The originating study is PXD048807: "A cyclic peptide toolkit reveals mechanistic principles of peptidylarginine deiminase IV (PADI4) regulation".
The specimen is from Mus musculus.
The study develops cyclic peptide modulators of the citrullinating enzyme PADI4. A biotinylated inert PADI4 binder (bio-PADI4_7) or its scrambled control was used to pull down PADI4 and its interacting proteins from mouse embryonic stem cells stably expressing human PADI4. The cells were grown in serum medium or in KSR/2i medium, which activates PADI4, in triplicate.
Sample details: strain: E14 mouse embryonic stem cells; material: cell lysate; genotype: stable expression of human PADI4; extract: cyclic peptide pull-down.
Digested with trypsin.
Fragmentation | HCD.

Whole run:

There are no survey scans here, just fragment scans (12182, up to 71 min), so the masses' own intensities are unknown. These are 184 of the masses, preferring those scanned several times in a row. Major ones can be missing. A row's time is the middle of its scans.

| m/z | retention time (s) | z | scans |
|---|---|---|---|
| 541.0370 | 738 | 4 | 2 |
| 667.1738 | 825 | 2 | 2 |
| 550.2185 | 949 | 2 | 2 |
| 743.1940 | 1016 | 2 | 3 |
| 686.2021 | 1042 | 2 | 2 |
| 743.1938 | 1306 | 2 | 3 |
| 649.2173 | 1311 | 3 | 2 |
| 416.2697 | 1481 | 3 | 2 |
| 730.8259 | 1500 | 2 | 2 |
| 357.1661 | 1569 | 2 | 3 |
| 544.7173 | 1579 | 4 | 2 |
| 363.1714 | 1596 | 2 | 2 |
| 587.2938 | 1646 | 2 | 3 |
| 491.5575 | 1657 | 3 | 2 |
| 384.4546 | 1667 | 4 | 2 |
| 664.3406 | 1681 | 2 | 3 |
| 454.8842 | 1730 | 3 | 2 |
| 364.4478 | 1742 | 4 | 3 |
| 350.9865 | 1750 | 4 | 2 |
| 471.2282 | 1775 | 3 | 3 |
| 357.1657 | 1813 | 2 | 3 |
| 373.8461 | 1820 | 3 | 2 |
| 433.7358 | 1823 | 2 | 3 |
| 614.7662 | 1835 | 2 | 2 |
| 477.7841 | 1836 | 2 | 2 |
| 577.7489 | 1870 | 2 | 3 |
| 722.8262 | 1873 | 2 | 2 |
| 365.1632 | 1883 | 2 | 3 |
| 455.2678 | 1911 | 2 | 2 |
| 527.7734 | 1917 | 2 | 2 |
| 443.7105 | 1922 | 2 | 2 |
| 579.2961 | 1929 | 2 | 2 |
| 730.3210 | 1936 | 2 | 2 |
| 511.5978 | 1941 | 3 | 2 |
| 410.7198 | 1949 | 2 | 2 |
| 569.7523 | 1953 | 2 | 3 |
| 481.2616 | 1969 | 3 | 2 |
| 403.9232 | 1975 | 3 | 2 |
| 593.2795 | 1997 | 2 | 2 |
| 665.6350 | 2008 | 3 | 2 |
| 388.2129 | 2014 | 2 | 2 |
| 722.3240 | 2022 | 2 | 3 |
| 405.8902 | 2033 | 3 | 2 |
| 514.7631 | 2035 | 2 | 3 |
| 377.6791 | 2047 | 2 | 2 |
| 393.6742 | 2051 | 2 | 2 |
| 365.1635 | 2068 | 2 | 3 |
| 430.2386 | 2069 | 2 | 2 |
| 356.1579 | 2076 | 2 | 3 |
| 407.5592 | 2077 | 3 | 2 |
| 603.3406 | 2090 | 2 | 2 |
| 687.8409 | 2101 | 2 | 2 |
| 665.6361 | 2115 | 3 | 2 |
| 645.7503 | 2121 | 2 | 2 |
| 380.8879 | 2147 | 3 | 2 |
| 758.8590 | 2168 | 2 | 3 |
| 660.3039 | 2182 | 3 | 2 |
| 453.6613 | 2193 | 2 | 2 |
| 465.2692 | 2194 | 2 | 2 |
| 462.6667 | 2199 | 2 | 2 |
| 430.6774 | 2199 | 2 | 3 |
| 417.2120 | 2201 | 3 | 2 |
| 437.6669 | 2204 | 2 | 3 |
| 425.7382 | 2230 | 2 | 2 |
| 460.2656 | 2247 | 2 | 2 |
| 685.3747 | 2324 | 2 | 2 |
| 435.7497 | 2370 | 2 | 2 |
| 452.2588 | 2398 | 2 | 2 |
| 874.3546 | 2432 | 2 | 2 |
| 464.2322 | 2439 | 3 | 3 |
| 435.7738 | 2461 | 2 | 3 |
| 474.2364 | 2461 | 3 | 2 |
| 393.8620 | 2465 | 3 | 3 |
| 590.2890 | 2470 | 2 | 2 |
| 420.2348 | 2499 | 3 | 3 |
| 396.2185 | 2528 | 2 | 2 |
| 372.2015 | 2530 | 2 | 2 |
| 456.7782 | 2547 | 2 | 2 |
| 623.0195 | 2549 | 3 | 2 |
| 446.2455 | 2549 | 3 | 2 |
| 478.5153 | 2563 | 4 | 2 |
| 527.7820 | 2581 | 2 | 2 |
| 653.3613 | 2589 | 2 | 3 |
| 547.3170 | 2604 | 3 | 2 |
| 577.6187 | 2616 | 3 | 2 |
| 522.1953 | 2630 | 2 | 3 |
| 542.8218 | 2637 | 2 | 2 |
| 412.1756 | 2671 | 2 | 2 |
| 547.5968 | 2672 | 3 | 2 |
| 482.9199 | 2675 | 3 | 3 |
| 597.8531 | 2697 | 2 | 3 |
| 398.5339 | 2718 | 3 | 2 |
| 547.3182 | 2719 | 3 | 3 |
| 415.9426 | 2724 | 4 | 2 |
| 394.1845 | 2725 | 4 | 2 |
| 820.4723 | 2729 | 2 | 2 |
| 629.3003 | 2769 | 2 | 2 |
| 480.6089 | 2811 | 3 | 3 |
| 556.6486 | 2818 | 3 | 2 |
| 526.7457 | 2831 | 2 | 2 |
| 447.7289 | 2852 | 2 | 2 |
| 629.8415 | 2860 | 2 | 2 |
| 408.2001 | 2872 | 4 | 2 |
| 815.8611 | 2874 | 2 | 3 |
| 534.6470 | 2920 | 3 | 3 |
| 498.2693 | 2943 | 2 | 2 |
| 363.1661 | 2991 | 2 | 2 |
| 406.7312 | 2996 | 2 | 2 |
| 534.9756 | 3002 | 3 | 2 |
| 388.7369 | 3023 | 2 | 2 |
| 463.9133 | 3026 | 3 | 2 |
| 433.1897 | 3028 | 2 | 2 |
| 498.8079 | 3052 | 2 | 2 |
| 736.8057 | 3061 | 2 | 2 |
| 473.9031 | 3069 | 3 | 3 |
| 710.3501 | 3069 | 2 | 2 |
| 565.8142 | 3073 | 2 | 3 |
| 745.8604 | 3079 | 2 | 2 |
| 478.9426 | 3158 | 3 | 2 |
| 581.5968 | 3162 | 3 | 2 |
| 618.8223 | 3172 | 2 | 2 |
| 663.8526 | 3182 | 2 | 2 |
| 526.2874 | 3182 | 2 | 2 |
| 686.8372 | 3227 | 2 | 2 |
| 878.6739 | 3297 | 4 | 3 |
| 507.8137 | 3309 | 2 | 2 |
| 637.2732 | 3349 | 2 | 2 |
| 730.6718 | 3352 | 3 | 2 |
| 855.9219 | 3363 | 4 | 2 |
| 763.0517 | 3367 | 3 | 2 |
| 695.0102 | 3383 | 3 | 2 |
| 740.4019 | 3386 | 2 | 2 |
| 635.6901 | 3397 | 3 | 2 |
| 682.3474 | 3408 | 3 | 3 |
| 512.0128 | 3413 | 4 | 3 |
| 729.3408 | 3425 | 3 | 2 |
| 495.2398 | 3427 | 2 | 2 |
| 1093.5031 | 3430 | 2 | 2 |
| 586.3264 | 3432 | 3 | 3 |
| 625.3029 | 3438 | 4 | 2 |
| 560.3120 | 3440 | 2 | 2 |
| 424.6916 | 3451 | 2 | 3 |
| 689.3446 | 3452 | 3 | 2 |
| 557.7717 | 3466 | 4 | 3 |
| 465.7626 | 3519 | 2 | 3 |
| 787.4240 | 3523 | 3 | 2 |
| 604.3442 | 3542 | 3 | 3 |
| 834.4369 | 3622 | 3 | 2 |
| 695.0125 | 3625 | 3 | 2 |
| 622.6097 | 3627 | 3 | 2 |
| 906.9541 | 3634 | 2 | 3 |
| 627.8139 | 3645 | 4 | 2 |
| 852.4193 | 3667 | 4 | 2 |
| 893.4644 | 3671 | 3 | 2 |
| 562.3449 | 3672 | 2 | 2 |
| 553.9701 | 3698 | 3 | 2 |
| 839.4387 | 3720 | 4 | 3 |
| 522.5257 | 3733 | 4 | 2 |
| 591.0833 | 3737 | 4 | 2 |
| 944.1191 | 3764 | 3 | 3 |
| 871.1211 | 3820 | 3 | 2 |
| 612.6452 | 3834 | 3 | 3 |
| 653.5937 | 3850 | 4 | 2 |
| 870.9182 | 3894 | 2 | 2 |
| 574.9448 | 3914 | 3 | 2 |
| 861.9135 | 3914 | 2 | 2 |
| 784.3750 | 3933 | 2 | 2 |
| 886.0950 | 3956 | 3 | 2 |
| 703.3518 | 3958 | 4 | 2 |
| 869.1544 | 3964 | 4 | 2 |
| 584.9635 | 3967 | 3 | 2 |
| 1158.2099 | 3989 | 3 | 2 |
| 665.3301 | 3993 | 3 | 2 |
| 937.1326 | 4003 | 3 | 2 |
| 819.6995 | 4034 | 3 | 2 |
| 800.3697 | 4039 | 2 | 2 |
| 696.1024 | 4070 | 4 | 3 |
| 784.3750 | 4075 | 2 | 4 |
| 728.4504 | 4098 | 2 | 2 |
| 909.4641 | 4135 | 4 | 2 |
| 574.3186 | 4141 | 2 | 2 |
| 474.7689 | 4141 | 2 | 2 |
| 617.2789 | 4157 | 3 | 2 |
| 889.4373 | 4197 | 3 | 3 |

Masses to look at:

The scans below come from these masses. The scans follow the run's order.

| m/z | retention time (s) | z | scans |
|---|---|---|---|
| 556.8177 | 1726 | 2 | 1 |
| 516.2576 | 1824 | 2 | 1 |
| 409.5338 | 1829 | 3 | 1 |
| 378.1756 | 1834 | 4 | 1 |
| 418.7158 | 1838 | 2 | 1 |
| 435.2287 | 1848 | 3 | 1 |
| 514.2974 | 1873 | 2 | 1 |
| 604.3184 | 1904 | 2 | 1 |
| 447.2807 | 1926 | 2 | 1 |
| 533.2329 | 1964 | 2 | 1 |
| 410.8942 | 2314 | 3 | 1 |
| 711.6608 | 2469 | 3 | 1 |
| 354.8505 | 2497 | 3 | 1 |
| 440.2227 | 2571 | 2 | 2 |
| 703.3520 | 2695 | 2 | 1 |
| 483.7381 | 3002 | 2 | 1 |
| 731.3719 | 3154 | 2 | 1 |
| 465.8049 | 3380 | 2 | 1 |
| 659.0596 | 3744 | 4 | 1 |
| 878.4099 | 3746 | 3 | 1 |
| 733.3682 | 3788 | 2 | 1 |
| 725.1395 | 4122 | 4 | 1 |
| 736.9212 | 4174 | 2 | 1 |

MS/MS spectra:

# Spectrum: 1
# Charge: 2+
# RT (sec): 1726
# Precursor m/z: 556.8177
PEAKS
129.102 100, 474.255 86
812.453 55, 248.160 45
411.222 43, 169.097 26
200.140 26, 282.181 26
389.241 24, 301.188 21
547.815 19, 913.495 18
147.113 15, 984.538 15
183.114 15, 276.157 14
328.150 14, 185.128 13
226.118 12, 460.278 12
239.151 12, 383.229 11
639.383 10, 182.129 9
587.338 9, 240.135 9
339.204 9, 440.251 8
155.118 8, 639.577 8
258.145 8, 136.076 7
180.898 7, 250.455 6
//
Assignment: KATPQIPETK (very high, 99%)
Peaks accounted for:
- 129.102: y1-H2O
- 147.113: y1
- 182.129: b2-H2O
- 183.114: b2-NH3
- 200.140: b2
- 226.118: internal PQ
- 248.160: y2
- 301.188: b3
- 328.150: internal PET
- 339.204: internal PQI
- 440.251: internal TPQI
- 474.255: y4
- 547.815: parent-H2O(2+)
- 587.338: y5
- 639.383: b6
- 812.453: y7
- 913.495: y8
- 984.538: y9

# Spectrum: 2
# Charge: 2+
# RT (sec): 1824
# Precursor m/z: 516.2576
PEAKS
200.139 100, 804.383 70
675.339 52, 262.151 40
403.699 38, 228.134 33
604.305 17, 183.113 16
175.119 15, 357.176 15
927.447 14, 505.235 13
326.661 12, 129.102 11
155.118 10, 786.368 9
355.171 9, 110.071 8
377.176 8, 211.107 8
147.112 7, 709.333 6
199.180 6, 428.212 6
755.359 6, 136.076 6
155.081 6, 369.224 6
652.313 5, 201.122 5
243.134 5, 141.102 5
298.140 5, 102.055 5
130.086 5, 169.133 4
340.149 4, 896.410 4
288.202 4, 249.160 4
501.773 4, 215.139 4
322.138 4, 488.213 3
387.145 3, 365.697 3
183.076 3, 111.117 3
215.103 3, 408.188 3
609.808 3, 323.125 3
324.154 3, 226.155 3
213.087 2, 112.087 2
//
Assignment: NLEAVQDSR (very high, 99%)
Peaks accounted for:
- 102.055: Imm-E
- 112.087: Imm-R-NH3
- 175.119: y1
- 200.139: a2
- 211.107: b2-NH3
- 215.139: internal LE-CO
- 228.134: b2
- 243.134: internal LE
- 262.151: y2
- 340.149: b3-NH3
- 357.176: b3
- 377.176: y3
- 428.212: b4
- 488.213: y4-NH3
- 505.235: y4
- 604.305: y5
- 675.339: y6
- 786.368: y7-H2O
- 804.383: y7

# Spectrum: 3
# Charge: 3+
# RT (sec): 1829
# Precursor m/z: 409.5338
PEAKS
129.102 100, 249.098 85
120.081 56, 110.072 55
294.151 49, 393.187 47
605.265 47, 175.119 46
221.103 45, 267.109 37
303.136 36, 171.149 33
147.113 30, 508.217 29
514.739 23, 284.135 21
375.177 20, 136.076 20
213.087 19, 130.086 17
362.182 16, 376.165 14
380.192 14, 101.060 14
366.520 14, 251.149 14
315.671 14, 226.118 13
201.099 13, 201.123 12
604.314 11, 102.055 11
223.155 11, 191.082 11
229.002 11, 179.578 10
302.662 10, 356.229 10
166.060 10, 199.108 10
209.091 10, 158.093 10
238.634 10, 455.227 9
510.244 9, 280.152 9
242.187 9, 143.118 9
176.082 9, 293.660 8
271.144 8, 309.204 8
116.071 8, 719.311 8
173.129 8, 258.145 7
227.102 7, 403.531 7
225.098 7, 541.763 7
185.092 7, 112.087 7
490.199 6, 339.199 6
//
Assignment: EHIKNPDW(diox)R (high, 90%)
Peaks accounted for:
- 102.055: a1
- 110.072: Imm-H
- 112.087: Imm-R-NH3
- 158.093: y1-NH3
- 175.119: y1
- 249.098: b2-H2O
- 267.109: b2
- 302.662: b5-H2O(2+)
- 303.136: y4(2+)
- 356.229: internal IKN
- 362.182: b3-H2O
- 366.520: y8(3+)
- 375.177: y2-H2O
- 376.165: y2-NH3
- 380.192: b3
- 393.187: y2
- 403.531: parent-H2O(3+)
- 455.227: internal KNPD
- 490.199: y3-H2O
- 508.217: y3
- 604.314: b5-H2O
- 605.265: y4
- 719.311: y5

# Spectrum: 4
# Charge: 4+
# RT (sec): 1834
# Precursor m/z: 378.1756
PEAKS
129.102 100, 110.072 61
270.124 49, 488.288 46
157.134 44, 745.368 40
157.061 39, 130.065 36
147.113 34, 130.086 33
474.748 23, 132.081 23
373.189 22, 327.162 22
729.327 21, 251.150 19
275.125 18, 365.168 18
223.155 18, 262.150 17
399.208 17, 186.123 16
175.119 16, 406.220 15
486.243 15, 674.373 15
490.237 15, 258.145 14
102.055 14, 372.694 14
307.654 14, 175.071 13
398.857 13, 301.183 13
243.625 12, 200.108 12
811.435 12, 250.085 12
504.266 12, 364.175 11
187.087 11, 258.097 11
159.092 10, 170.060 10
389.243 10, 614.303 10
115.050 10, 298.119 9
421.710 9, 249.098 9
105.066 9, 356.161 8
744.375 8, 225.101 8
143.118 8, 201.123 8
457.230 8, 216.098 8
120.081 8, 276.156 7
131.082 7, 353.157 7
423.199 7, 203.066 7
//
Assignment: no reliable match

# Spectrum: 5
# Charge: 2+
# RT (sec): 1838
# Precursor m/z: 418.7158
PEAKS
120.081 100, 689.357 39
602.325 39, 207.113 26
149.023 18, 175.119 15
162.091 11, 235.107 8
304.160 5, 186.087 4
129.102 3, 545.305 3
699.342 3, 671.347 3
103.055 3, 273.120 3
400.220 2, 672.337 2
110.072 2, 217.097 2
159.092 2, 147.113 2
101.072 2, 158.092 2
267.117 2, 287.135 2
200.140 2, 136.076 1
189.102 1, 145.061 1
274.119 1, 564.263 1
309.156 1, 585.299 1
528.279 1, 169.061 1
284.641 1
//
Assignment: FSGQIER (very high, 99%)
Peaks accounted for:
- 101.072: Imm-Q
- 120.081: Imm-F
- 145.061: internal SG
- 158.092: y1-NH3
- 175.119: y1
- 186.087: internal GQ
- 207.113: a2
- 217.097: b2-H2O
- 235.107: b2
- 273.120: internal SGQ
- 274.119: b3-H2O
- 287.135: y2-NH3
- 304.160: y2
- 400.220: y3-NH3
- 528.279: y4-NH3
- 545.305: y4
- 585.299: y5-NH3
- 602.325: y5
- 671.347: y6-H2O
- 672.337: y6-NH3
- 689.357: y6

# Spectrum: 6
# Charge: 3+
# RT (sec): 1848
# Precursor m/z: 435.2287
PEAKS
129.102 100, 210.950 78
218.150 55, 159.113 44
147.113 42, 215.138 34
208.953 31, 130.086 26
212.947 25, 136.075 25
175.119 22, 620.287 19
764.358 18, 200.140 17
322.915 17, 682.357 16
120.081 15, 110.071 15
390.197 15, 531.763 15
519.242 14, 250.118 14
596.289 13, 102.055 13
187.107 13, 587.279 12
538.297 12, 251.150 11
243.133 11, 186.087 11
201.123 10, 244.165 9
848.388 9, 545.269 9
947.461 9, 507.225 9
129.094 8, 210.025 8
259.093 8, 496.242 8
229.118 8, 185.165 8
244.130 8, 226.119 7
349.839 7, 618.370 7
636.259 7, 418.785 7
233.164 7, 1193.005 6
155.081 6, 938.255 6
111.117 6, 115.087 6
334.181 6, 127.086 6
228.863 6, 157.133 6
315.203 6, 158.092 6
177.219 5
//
Assignment: IDKVEVTEGDAK (very high, 99%)
Peaks accounted for:
- 102.055: Imm-E
- 129.102: y1-H2O
- 130.086: y1-NH3
- 147.113: y1
- 200.140: y2-H2O
- 201.123: a2
- 218.150: y2
- 229.118: b2
- 334.181: b6-NH3(2+)
- 390.197: y4
- 519.242: y5
- 587.279: y11-NH3(2+)
- 620.287: y6
- 848.388: y8
- 947.461: y9

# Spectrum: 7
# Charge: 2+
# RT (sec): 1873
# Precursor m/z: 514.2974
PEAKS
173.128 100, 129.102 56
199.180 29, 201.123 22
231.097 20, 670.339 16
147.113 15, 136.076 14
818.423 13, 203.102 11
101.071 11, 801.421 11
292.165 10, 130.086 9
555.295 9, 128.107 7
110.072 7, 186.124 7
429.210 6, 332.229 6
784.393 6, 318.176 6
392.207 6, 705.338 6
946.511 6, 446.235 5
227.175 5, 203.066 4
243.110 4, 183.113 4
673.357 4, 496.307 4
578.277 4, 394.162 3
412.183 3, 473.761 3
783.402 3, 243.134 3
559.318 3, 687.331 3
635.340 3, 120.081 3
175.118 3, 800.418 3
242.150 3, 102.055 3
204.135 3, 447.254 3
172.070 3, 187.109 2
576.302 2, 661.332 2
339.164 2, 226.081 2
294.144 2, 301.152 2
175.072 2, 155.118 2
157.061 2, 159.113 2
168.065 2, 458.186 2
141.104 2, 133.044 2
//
Assignment: LIQNIQNGK (very high, 99%)
Peaks accounted for:
- 101.071: Imm-Q
- 129.102: y1-H2O
- 130.086: y1-NH3
- 147.113: y1
- 186.124: y2-H2O
- 187.109: y2-NH3
- 199.180: a2
- 204.135: y2
- 227.175: b2
- 301.152: y3-NH3
- 318.176: y3
- 429.210: y4-NH3
- 446.235: y4
- 559.318: y5
- 673.357: y6
- 784.393: y7-NH3
- 801.421: y7

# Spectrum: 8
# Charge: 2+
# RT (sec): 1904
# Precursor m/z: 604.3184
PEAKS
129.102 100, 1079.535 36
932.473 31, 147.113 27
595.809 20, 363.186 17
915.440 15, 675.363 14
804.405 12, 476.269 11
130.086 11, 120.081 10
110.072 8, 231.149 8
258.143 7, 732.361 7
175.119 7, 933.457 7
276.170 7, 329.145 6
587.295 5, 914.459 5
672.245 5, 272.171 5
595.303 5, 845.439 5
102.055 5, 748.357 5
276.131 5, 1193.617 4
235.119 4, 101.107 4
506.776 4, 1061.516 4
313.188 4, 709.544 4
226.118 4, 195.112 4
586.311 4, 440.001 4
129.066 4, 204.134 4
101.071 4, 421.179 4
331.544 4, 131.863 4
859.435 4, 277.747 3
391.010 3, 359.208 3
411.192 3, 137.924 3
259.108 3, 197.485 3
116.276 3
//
Assignment: KFQEAQLSEK (very high, 99%)
Peaks accounted for:
- 101.071: Imm-Q
- 101.107: a1
- 102.055: Imm-E
- 120.081: Imm-F
- 129.102: y1-H2O
- 130.086: y1-NH3
- 147.113: y1
- 258.143: y2-H2O
- 276.131: internal FQ
- 276.170: b2
- 329.145: internal QEA
- 363.186: y3
- 476.269: y4
- 586.311: y5-H2O
- 587.295: y5-NH3
- 595.303: parent-H2O(2+)
- 595.809: parent-NH3(2+)
- 675.363: y6
- 732.361: b6
- 804.405: y7
- 845.439: b7
- 914.459: b8-H2O
- 915.440: b8-NH3
- 932.473: b8
- 1061.516: b9
- 1079.535: y9

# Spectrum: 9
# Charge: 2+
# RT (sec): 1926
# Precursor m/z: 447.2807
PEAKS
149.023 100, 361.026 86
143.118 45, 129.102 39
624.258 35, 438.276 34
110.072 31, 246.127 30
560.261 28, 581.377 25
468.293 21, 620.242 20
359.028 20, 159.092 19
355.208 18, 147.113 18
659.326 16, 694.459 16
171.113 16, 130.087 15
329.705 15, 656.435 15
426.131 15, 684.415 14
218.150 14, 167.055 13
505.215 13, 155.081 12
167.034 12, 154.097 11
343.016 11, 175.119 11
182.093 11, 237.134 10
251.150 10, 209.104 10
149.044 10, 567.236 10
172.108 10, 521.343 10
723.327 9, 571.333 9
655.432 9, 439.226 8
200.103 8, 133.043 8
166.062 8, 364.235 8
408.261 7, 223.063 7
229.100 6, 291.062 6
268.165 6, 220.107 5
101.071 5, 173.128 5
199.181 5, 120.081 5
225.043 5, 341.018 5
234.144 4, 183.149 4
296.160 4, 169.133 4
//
Assignment: QAILLHAK (very high, 99%)
Peaks accounted for:
- 101.071: a1
- 110.072: Imm-H
- 129.102: y1-H2O
- 130.087: y1-NH3
- 147.113: y1
- 172.108: a2
- 182.093: b2-H2O
- 200.103: b2
- 218.150: y2
- 296.160: b3-NH3
- 329.705: b6-H2O(2+)
- 355.208: y3
- 364.235: internal LLH
- 408.261: b4-H2O
- 438.276: parent-H2O(2+)
- 468.293: y4
- 521.343: b5-H2O
- 581.377: y5
- 694.459: y6

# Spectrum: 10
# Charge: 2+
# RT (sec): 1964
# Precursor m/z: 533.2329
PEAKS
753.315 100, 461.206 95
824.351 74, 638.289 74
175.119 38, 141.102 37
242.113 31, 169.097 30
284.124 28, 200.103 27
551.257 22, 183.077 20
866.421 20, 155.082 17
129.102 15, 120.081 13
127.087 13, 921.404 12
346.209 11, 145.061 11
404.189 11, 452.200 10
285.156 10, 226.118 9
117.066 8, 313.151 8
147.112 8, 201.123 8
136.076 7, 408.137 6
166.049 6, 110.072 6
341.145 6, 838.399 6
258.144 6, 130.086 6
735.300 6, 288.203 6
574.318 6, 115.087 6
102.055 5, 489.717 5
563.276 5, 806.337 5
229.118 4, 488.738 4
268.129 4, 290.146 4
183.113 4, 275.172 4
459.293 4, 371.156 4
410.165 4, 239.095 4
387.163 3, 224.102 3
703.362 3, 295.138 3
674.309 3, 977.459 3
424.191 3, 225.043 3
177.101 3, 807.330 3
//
Assignment: SGPADSFNDR (very high, 99%)
Peaks accounted for:
- 117.066: a2
- 120.081: Imm-F
- 127.087: internal GP-CO
- 141.102: internal PA-CO
- 145.061: b2
- 155.082: internal GP
- 169.097: internal PA
- 175.119: y1
- 224.102: b3-H2O
- 226.118: internal GPA
- 242.113: b3
- 284.124: internal PAD
- 285.156: a4
- 290.146: y2
- 295.138: b4-H2O
- 313.151: b4
- 341.145: internal GPAD
- 371.156: internal PADS
- 387.163: y3-NH3
- 404.189: y3
- 410.165: b5-H2O
- 452.200: y8-H2O(2+)
- 461.206: y8(2+)
- 489.717: y9(2+)
- 551.257: y4
- 638.289: y5
- 735.300: y6-H2O
- 753.315: y6
- 806.337: y7-H2O
- 807.330: y7-NH3
- 824.351: y7
- 921.404: y8

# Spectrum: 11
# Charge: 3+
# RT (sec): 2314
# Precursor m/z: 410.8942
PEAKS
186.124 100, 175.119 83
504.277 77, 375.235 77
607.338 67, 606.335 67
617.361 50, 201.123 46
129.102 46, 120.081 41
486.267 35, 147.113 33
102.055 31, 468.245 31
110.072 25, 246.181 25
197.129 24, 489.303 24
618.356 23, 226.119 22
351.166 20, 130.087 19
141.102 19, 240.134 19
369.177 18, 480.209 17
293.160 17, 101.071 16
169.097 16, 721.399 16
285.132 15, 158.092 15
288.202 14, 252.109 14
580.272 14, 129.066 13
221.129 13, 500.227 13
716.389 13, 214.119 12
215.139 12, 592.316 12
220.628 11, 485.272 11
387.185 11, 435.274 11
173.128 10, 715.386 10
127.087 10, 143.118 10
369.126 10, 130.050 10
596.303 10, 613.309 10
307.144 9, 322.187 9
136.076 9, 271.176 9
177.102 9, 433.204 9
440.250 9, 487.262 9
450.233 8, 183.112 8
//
Assignment: EKEVQLESLR (very high, 99%)
Peaks accounted for:
- 101.071: Imm-Q
- 102.055: a1
- 158.092: y1-NH3
- 175.119: y1
- 240.134: b2-H2O
- 271.176: y2-NH3
- 288.202: y2
- 369.177: b3-H2O
- 375.235: y3
- 387.185: b3
- 468.245: b4-H2O
- 485.272: internal KEVQ
- 486.267: y4-H2O
- 504.277: y4
- 596.303: b5-H2O
- 617.361: y5

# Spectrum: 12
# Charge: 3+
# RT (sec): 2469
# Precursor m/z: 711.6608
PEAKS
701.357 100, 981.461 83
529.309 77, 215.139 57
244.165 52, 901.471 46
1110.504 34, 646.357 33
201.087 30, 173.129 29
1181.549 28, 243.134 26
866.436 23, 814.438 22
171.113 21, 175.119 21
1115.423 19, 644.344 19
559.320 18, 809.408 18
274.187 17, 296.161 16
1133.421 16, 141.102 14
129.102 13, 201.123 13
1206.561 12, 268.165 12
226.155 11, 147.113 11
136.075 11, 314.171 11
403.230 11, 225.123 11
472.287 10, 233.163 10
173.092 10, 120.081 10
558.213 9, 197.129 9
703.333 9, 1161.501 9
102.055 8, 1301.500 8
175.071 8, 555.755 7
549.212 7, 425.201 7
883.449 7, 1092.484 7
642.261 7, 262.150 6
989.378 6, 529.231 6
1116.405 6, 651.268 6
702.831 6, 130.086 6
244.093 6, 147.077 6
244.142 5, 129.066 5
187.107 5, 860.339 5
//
Assignment: SSSGSEHSTEGSVSLGDGPLSR (very high, 99%)
Peaks accounted for:
- 102.055: Imm-E
- 147.077: a2
- 175.071: b2
- 175.119: y1
- 244.093: b3-H2O
- 244.142: y2-H2O
- 262.150: y2
- 268.165: internal GPL
- 472.287: y4
- 529.309: y5
- 558.213: b12-H2O(2+)
- 651.268: b14-H2O(2+)
- 701.357: y7
- 814.438: y8
- 860.339: b9
- 901.471: y9
- 989.378: b10
- 1115.423: b12-H2O

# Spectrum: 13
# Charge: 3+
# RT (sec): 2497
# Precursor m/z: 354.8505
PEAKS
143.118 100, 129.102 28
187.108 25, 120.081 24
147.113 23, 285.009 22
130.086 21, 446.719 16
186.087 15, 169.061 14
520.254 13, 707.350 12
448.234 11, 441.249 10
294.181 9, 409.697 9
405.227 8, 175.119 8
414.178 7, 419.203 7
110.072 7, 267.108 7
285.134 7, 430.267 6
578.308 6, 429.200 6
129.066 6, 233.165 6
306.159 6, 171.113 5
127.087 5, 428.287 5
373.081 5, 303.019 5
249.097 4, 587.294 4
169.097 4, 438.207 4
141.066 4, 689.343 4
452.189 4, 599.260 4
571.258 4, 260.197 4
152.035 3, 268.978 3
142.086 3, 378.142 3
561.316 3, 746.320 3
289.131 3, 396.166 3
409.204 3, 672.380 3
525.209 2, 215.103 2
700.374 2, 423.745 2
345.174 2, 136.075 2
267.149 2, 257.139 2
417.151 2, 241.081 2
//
Assignment: GIGQEHFFK (very high, 99%)
Peaks accounted for:
- 110.072: Imm-H
- 120.081: Imm-F
- 129.102: y1-H2O
- 130.086: y1-NH3
- 143.118: a2
- 147.113: y1
- 171.113: b2
- 186.087: internal GQ
- 249.097: internal EH-H2O
- 257.139: internal HF-CO
- 267.108: internal EH
- 285.134: internal HF
- 294.181: y2
- 345.174: y5-H2O(2+)
- 396.166: internal EHF-H2O
- 409.204: y6-H2O(2+)
- 409.697: y6-NH3(2+)
- 414.178: internal EHF
- 438.207: y7-NH3(2+)
- 441.249: y3
- 446.719: y7(2+)
- 452.189: internal GQEH
- 578.308: y4
- 689.343: y5-H2O
- 707.350: y5

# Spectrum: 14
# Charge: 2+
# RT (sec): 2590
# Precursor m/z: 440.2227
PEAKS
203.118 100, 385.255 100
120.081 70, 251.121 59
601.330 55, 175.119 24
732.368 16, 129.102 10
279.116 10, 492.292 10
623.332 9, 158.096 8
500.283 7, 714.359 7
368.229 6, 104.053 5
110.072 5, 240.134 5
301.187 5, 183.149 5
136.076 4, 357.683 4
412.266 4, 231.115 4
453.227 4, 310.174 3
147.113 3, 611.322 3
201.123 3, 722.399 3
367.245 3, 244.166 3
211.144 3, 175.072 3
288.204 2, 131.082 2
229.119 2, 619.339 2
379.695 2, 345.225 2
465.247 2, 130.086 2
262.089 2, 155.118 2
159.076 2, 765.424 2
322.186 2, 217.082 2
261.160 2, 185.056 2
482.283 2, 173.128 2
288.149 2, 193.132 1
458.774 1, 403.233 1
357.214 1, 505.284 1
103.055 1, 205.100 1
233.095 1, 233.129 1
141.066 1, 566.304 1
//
Assignment: FMTDPIR (very high, 99%)
Peaks accounted for:
- 104.053: Imm-M
- 120.081: Imm-F
- 175.119: y1
- 183.149: internal PI-CO
- 205.100: internal MT-CO
- 211.144: internal PI
- 217.082: internal TD
- 233.095: internal MT
- 251.121: a2
- 279.116: b2
- 288.204: y2
- 357.683: y6-H2O(2+)
- 367.245: y3-H2O
- 368.229: y3-NH3
- 385.255: y3
- 500.283: y4
- 601.330: y5
- 714.359: y6-H2O
- 732.368: y6

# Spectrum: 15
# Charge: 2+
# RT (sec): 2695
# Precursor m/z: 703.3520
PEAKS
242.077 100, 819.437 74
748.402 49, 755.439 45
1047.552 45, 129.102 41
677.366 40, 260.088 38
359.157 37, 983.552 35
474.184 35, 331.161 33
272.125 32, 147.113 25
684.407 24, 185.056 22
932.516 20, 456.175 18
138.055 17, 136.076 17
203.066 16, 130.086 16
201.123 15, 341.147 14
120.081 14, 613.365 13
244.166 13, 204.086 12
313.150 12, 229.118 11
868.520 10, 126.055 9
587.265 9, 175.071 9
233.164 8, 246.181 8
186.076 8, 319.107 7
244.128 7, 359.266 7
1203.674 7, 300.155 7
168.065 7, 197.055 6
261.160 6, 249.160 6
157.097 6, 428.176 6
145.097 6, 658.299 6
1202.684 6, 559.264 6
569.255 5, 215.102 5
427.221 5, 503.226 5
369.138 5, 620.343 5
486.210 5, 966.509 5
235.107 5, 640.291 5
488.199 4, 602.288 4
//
Assignment: DSGVDIAAGNM(ox)LVK (very high, 99%)
Peaks accounted for:
- 129.102: y1-H2O
- 130.086: y1-NH3
- 147.113: y1
- 157.097: internal GV
- 175.071: a2
- 185.056: b2-H2O
- 201.123: internal DI-CO
- 203.066: b2
- 215.102: internal VD
- 229.118: internal DI
- 242.077: b3-H2O
- 244.128: internal SGV
- 246.181: y2
- 260.088: b3
- 272.125: internal GVD
- 300.155: internal DIA
- 319.107: internal GNM(ox)
- 331.161: a4
- 341.147: b4-H2O
- 359.157: b4
- 359.266: y3
- 456.175: b5-H2O
- 474.184: b5
- 569.255: b6-H2O
- 587.265: b6
- 613.365: y6-CH4SO
- 620.343: y5
- 640.291: b7-H2O
- 658.299: b7
- 677.366: y6
- 684.407: y7-CH4SO
- 748.402: y7
- 755.439: y8-CH4SO
- 819.437: y8
- 868.520: y9-CH4SO
- 932.516: y9
- 983.552: y10-CH4SO
- 1047.552: y10

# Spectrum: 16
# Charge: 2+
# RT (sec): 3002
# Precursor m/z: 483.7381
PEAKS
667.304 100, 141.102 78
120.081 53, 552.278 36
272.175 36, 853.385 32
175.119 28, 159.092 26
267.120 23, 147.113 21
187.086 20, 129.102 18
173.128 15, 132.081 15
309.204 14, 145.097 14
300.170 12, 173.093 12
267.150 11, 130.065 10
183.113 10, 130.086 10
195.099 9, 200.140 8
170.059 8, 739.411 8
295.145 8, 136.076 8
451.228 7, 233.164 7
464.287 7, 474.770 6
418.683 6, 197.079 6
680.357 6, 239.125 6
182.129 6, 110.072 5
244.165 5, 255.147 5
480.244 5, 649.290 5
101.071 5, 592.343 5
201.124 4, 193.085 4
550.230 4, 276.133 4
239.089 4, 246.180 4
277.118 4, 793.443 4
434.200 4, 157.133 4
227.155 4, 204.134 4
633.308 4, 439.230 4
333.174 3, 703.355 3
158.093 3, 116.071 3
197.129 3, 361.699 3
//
Assignment: LWDTFER (very high, 98%)
Peaks accounted for:
- 120.081: Imm-F
- 158.093: y1-NH3
- 159.092: Imm-W
- 175.119: y1
- 272.175: a2
- 277.118: internal FE
- 300.170: b2
- 418.683: y6-NH3(2+)
- 434.200: y3-NH3
- 451.228: y3
- 550.230: internal WDTF
- 552.278: y4
- 649.290: y5-H2O
- 667.304: y5
- 853.385: y6

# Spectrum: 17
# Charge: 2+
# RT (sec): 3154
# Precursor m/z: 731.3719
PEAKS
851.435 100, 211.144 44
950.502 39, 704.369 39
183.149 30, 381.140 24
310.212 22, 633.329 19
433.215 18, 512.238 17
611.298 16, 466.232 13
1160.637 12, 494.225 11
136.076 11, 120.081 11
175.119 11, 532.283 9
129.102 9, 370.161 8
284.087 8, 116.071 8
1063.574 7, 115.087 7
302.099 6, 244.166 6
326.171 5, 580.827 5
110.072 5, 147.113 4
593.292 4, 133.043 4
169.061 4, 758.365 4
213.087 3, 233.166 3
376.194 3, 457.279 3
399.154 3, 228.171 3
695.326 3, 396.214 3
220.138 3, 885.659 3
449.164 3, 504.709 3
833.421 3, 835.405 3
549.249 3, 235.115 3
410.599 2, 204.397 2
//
Assignment: EGDPLVFATVGSNR (very high, 99%)
Peaks accounted for:
- 120.081: Imm-F
- 169.061: b2-H2O
- 175.119: y1
- 183.149: internal PL-CO
- 211.144: internal PL
- 213.087: internal DP
- 284.087: b3-H2O
- 302.099: b3
- 310.212: internal PLV
- 326.171: internal DPL
- 376.194: y3
- 381.140: b4-H2O
- 399.154: b4
- 433.215: y4
- 457.279: internal PLVF
- 494.225: b5-H2O
- 512.238: b5
- 532.283: y5
- 580.827: y11(2+)
- 593.292: b6-H2O
- 611.298: b6
- 633.329: y6
- 704.369: y7
- 758.365: b7
- 833.421: y8-H2O
- 851.435: y8
- 950.502: y9
- 1063.574: y10
- 1160.637: y11

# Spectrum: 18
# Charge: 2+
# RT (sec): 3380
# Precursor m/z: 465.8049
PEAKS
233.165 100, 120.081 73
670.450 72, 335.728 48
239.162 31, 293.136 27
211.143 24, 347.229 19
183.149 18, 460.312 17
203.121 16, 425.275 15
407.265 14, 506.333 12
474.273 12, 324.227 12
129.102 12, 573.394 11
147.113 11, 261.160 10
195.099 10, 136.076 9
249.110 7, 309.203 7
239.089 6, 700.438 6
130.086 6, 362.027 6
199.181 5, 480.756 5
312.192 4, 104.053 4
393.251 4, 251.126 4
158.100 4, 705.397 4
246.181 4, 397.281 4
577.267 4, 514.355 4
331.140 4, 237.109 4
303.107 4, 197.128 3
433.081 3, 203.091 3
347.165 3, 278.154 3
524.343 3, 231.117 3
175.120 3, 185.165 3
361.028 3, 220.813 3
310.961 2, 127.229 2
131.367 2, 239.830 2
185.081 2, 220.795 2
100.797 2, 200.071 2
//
Assignment: FIPLITVK (very high, 99%)
Peaks accounted for:
- 120.081: Imm-F
- 129.102: y1-H2O
- 130.086: y1-NH3
- 147.113: y1
- 183.149: internal IP-CO
- 211.143: internal IP
- 233.165: a2
- 246.181: y2
- 261.160: b2
- 324.227: internal IPL
- 335.728: y6(2+)
- 347.229: y3
- 425.275: internal PLIT
- 460.312: y4
- 524.343: internal PLITV
- 573.394: y5
- 670.450: y6

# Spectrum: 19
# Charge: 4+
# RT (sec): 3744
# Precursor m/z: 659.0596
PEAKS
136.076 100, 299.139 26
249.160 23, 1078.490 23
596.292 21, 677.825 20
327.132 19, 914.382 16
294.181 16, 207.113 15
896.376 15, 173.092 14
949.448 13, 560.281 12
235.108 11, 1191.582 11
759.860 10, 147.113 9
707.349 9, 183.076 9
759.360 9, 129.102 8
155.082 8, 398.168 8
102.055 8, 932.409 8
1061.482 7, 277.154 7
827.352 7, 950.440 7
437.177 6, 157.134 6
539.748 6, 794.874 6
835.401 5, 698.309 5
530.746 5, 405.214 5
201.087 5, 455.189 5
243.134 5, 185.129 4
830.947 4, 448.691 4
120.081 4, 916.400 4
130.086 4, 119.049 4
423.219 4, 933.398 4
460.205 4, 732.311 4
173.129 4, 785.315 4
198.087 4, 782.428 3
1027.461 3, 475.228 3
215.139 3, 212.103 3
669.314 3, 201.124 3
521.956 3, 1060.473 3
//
Assignment: EAGSQKDESLAYYIENQFHEFK (very high, 99%)
Peaks accounted for:
- 102.055: a1
- 120.081: Imm-F
- 129.102: y1-H2O
- 130.086: y1-NH3
- 136.076: Imm-Y
- 147.113: y1
- 157.134: internal LA-CO
- 173.092: a2
- 173.129: internal SL-CO
- 183.076: b2-H2O
- 185.129: internal LA
- 201.087: b2
- 201.124: internal SL
- 207.113: internal AY-CO
- 215.139: internal IE-CO
- 235.108: internal AY
- 243.134: internal IE
- 277.154: y2-NH3
- 294.181: y2
- 327.132: b4-H2O
- 398.168: internal AYY
- 405.214: y3-H2O
- 423.219: y3
- 455.189: b5-H2O
- 460.205: internal KDES
- 475.228: y7(2+)
- 530.746: y8-H2O(2+)
- 539.748: y8(2+)
- 560.281: y4
- 596.292: y9(2+)
- 669.314: y10-NH3(2+)
- 677.825: y10(2+)
- 698.309: b7-H2O
- 707.349: y5
- 759.360: y11(2+)
- 759.860: y11(2+) M+1
- 794.874: y12(2+)
- 827.352: b8-H2O
- 835.401: y6
- 914.382: b9-H2O
- 949.448: y7
- 950.440: y15-H2O(2+)
- 1027.461: b10-H2O
- 1060.473: y8-H2O
- 1061.482: y8-NH3
- 1078.490: y8
- 1191.582: y9

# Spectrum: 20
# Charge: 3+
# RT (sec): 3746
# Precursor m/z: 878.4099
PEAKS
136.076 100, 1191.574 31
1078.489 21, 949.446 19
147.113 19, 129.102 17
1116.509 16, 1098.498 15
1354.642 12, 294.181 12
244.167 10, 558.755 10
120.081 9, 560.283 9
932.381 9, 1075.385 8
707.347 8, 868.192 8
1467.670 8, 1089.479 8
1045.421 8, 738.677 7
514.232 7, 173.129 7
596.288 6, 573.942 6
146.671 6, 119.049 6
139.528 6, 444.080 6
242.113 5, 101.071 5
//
The same neutral mass as scan 19, in a different charge state and at about the same time. Recurring here: scan 19's y1, y2, y4, y5, y7, y8, y9 and y9(2+).
Assignment: EAGSQKDESLAYYIENQFHEFK (high, 90%)
Peaks accounted for:
- 101.071: Imm-Q
- 120.081: Imm-F
- 129.102: y1-H2O
- 136.076: Imm-Y
- 147.113: y1
- 294.181: y2
- 514.232: b10-H2O(2+)
- 558.755: b11(2+)
- 560.283: y4
- 596.288: y9(2+)
- 707.347: y5
- 932.381: b9
- 949.446: y7
- 1078.489: y8
- 1098.498: b11-H2O
- 1116.509: b11
- 1191.574: y9
- 1354.642: y10

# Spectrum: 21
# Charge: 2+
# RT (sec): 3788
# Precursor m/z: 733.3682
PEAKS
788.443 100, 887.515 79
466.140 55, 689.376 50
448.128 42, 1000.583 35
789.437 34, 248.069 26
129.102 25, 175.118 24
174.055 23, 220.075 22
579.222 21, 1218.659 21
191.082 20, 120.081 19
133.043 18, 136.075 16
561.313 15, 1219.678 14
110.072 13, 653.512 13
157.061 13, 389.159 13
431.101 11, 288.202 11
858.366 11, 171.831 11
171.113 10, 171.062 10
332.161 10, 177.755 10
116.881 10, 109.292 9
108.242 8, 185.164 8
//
Assignment: C(cam)SW(diox)LVVQC(cam)LLR (high, 90%)
Peaks accounted for:
- 133.043: a1
- 175.118: y1
- 220.075: a2
- 248.069: b2
- 288.202: y2
- 332.161: internal W(diox)L
- 448.128: b3-H2O
- 466.140: b3
- 561.313: y4
- 579.222: b4
- 689.376: y5
- 788.443: y6
- 887.515: y7
- 1000.583: y8
- 1218.659: y9

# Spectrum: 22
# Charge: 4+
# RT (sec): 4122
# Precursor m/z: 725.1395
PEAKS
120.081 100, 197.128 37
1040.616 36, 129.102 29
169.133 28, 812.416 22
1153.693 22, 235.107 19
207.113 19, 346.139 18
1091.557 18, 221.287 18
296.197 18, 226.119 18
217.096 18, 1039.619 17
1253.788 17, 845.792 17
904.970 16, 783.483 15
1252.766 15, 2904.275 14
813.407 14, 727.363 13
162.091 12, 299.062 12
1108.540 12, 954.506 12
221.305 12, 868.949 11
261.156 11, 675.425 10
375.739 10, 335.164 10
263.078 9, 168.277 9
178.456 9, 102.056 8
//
Assignment: FSEISADKLVALGLFSQHFNLATFNK (high, 90%)
Peaks accounted for:
- 102.056: Imm-E
- 120.081: Imm-F
- 129.102: y1-H2O
- 207.113: a2
- 217.096: b2-H2O
- 235.107: b2
- 261.156: y2
- 346.139: b3-H2O
- 727.363: y12(2+)
- 812.416: y14(2+)
- 868.949: y15(2+)
- 954.506: y8
- 1091.557: y9

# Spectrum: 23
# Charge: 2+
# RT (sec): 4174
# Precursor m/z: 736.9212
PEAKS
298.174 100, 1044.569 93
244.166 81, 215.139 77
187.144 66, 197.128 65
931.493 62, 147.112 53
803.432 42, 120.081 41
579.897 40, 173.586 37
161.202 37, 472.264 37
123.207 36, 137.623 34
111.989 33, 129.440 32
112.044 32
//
Assignment: ITTLLQW(diox)LDLPK (high, 85%); something else (very low, 15%)
Peaks accounted for:
- 147.112: y1
- 187.144: a2
- 197.128: b2-H2O
- 215.139: b2
- 244.166: y2
- 298.174: b3-H2O
- 803.432: y6
- 931.493: y7
- 1044.569: y8

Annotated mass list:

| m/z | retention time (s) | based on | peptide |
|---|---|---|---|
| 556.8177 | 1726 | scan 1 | KATPQIPETK |
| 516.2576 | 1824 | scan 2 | NLEAVQDSR |
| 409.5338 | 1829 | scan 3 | EHIKNPDW(diox)R |
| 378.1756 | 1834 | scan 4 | unknown |
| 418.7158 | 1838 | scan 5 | FSGQIER |
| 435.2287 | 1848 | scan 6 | IDKVEVTEGDAK |
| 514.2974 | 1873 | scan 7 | LIQNIQNGK |
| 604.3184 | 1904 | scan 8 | KFQEAQLSEK |
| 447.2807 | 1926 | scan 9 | QAILLHAK |
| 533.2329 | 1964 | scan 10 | SGPADSFNDR |
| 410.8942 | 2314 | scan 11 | EKEVQLESLR |
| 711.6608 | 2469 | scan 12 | SSSGSEHSTEGSVSLGDGPLSR |
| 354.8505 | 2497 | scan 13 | GIGQEHFFK |
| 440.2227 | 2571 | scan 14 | FMTDPIR |
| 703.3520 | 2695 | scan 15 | DSGVDIAAGNM(ox)LVK |
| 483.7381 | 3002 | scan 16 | LWDTFER |
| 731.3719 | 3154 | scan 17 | EGDPLVFATVGSNR |
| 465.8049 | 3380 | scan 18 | FIPLITVK |
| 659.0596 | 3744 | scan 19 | EAGSQKDESLAYYIENQFHEFK |
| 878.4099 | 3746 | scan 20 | EAGSQKDESLAYYIENQFHEFK |
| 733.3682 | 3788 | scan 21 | C(cam)SW(diox)LVVQC(cam)LLR |
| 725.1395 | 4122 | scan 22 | FSEISADKLVALGLFSQHFNLATFNK |
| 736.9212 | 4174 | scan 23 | ITTLLQW(diox)LDLPK |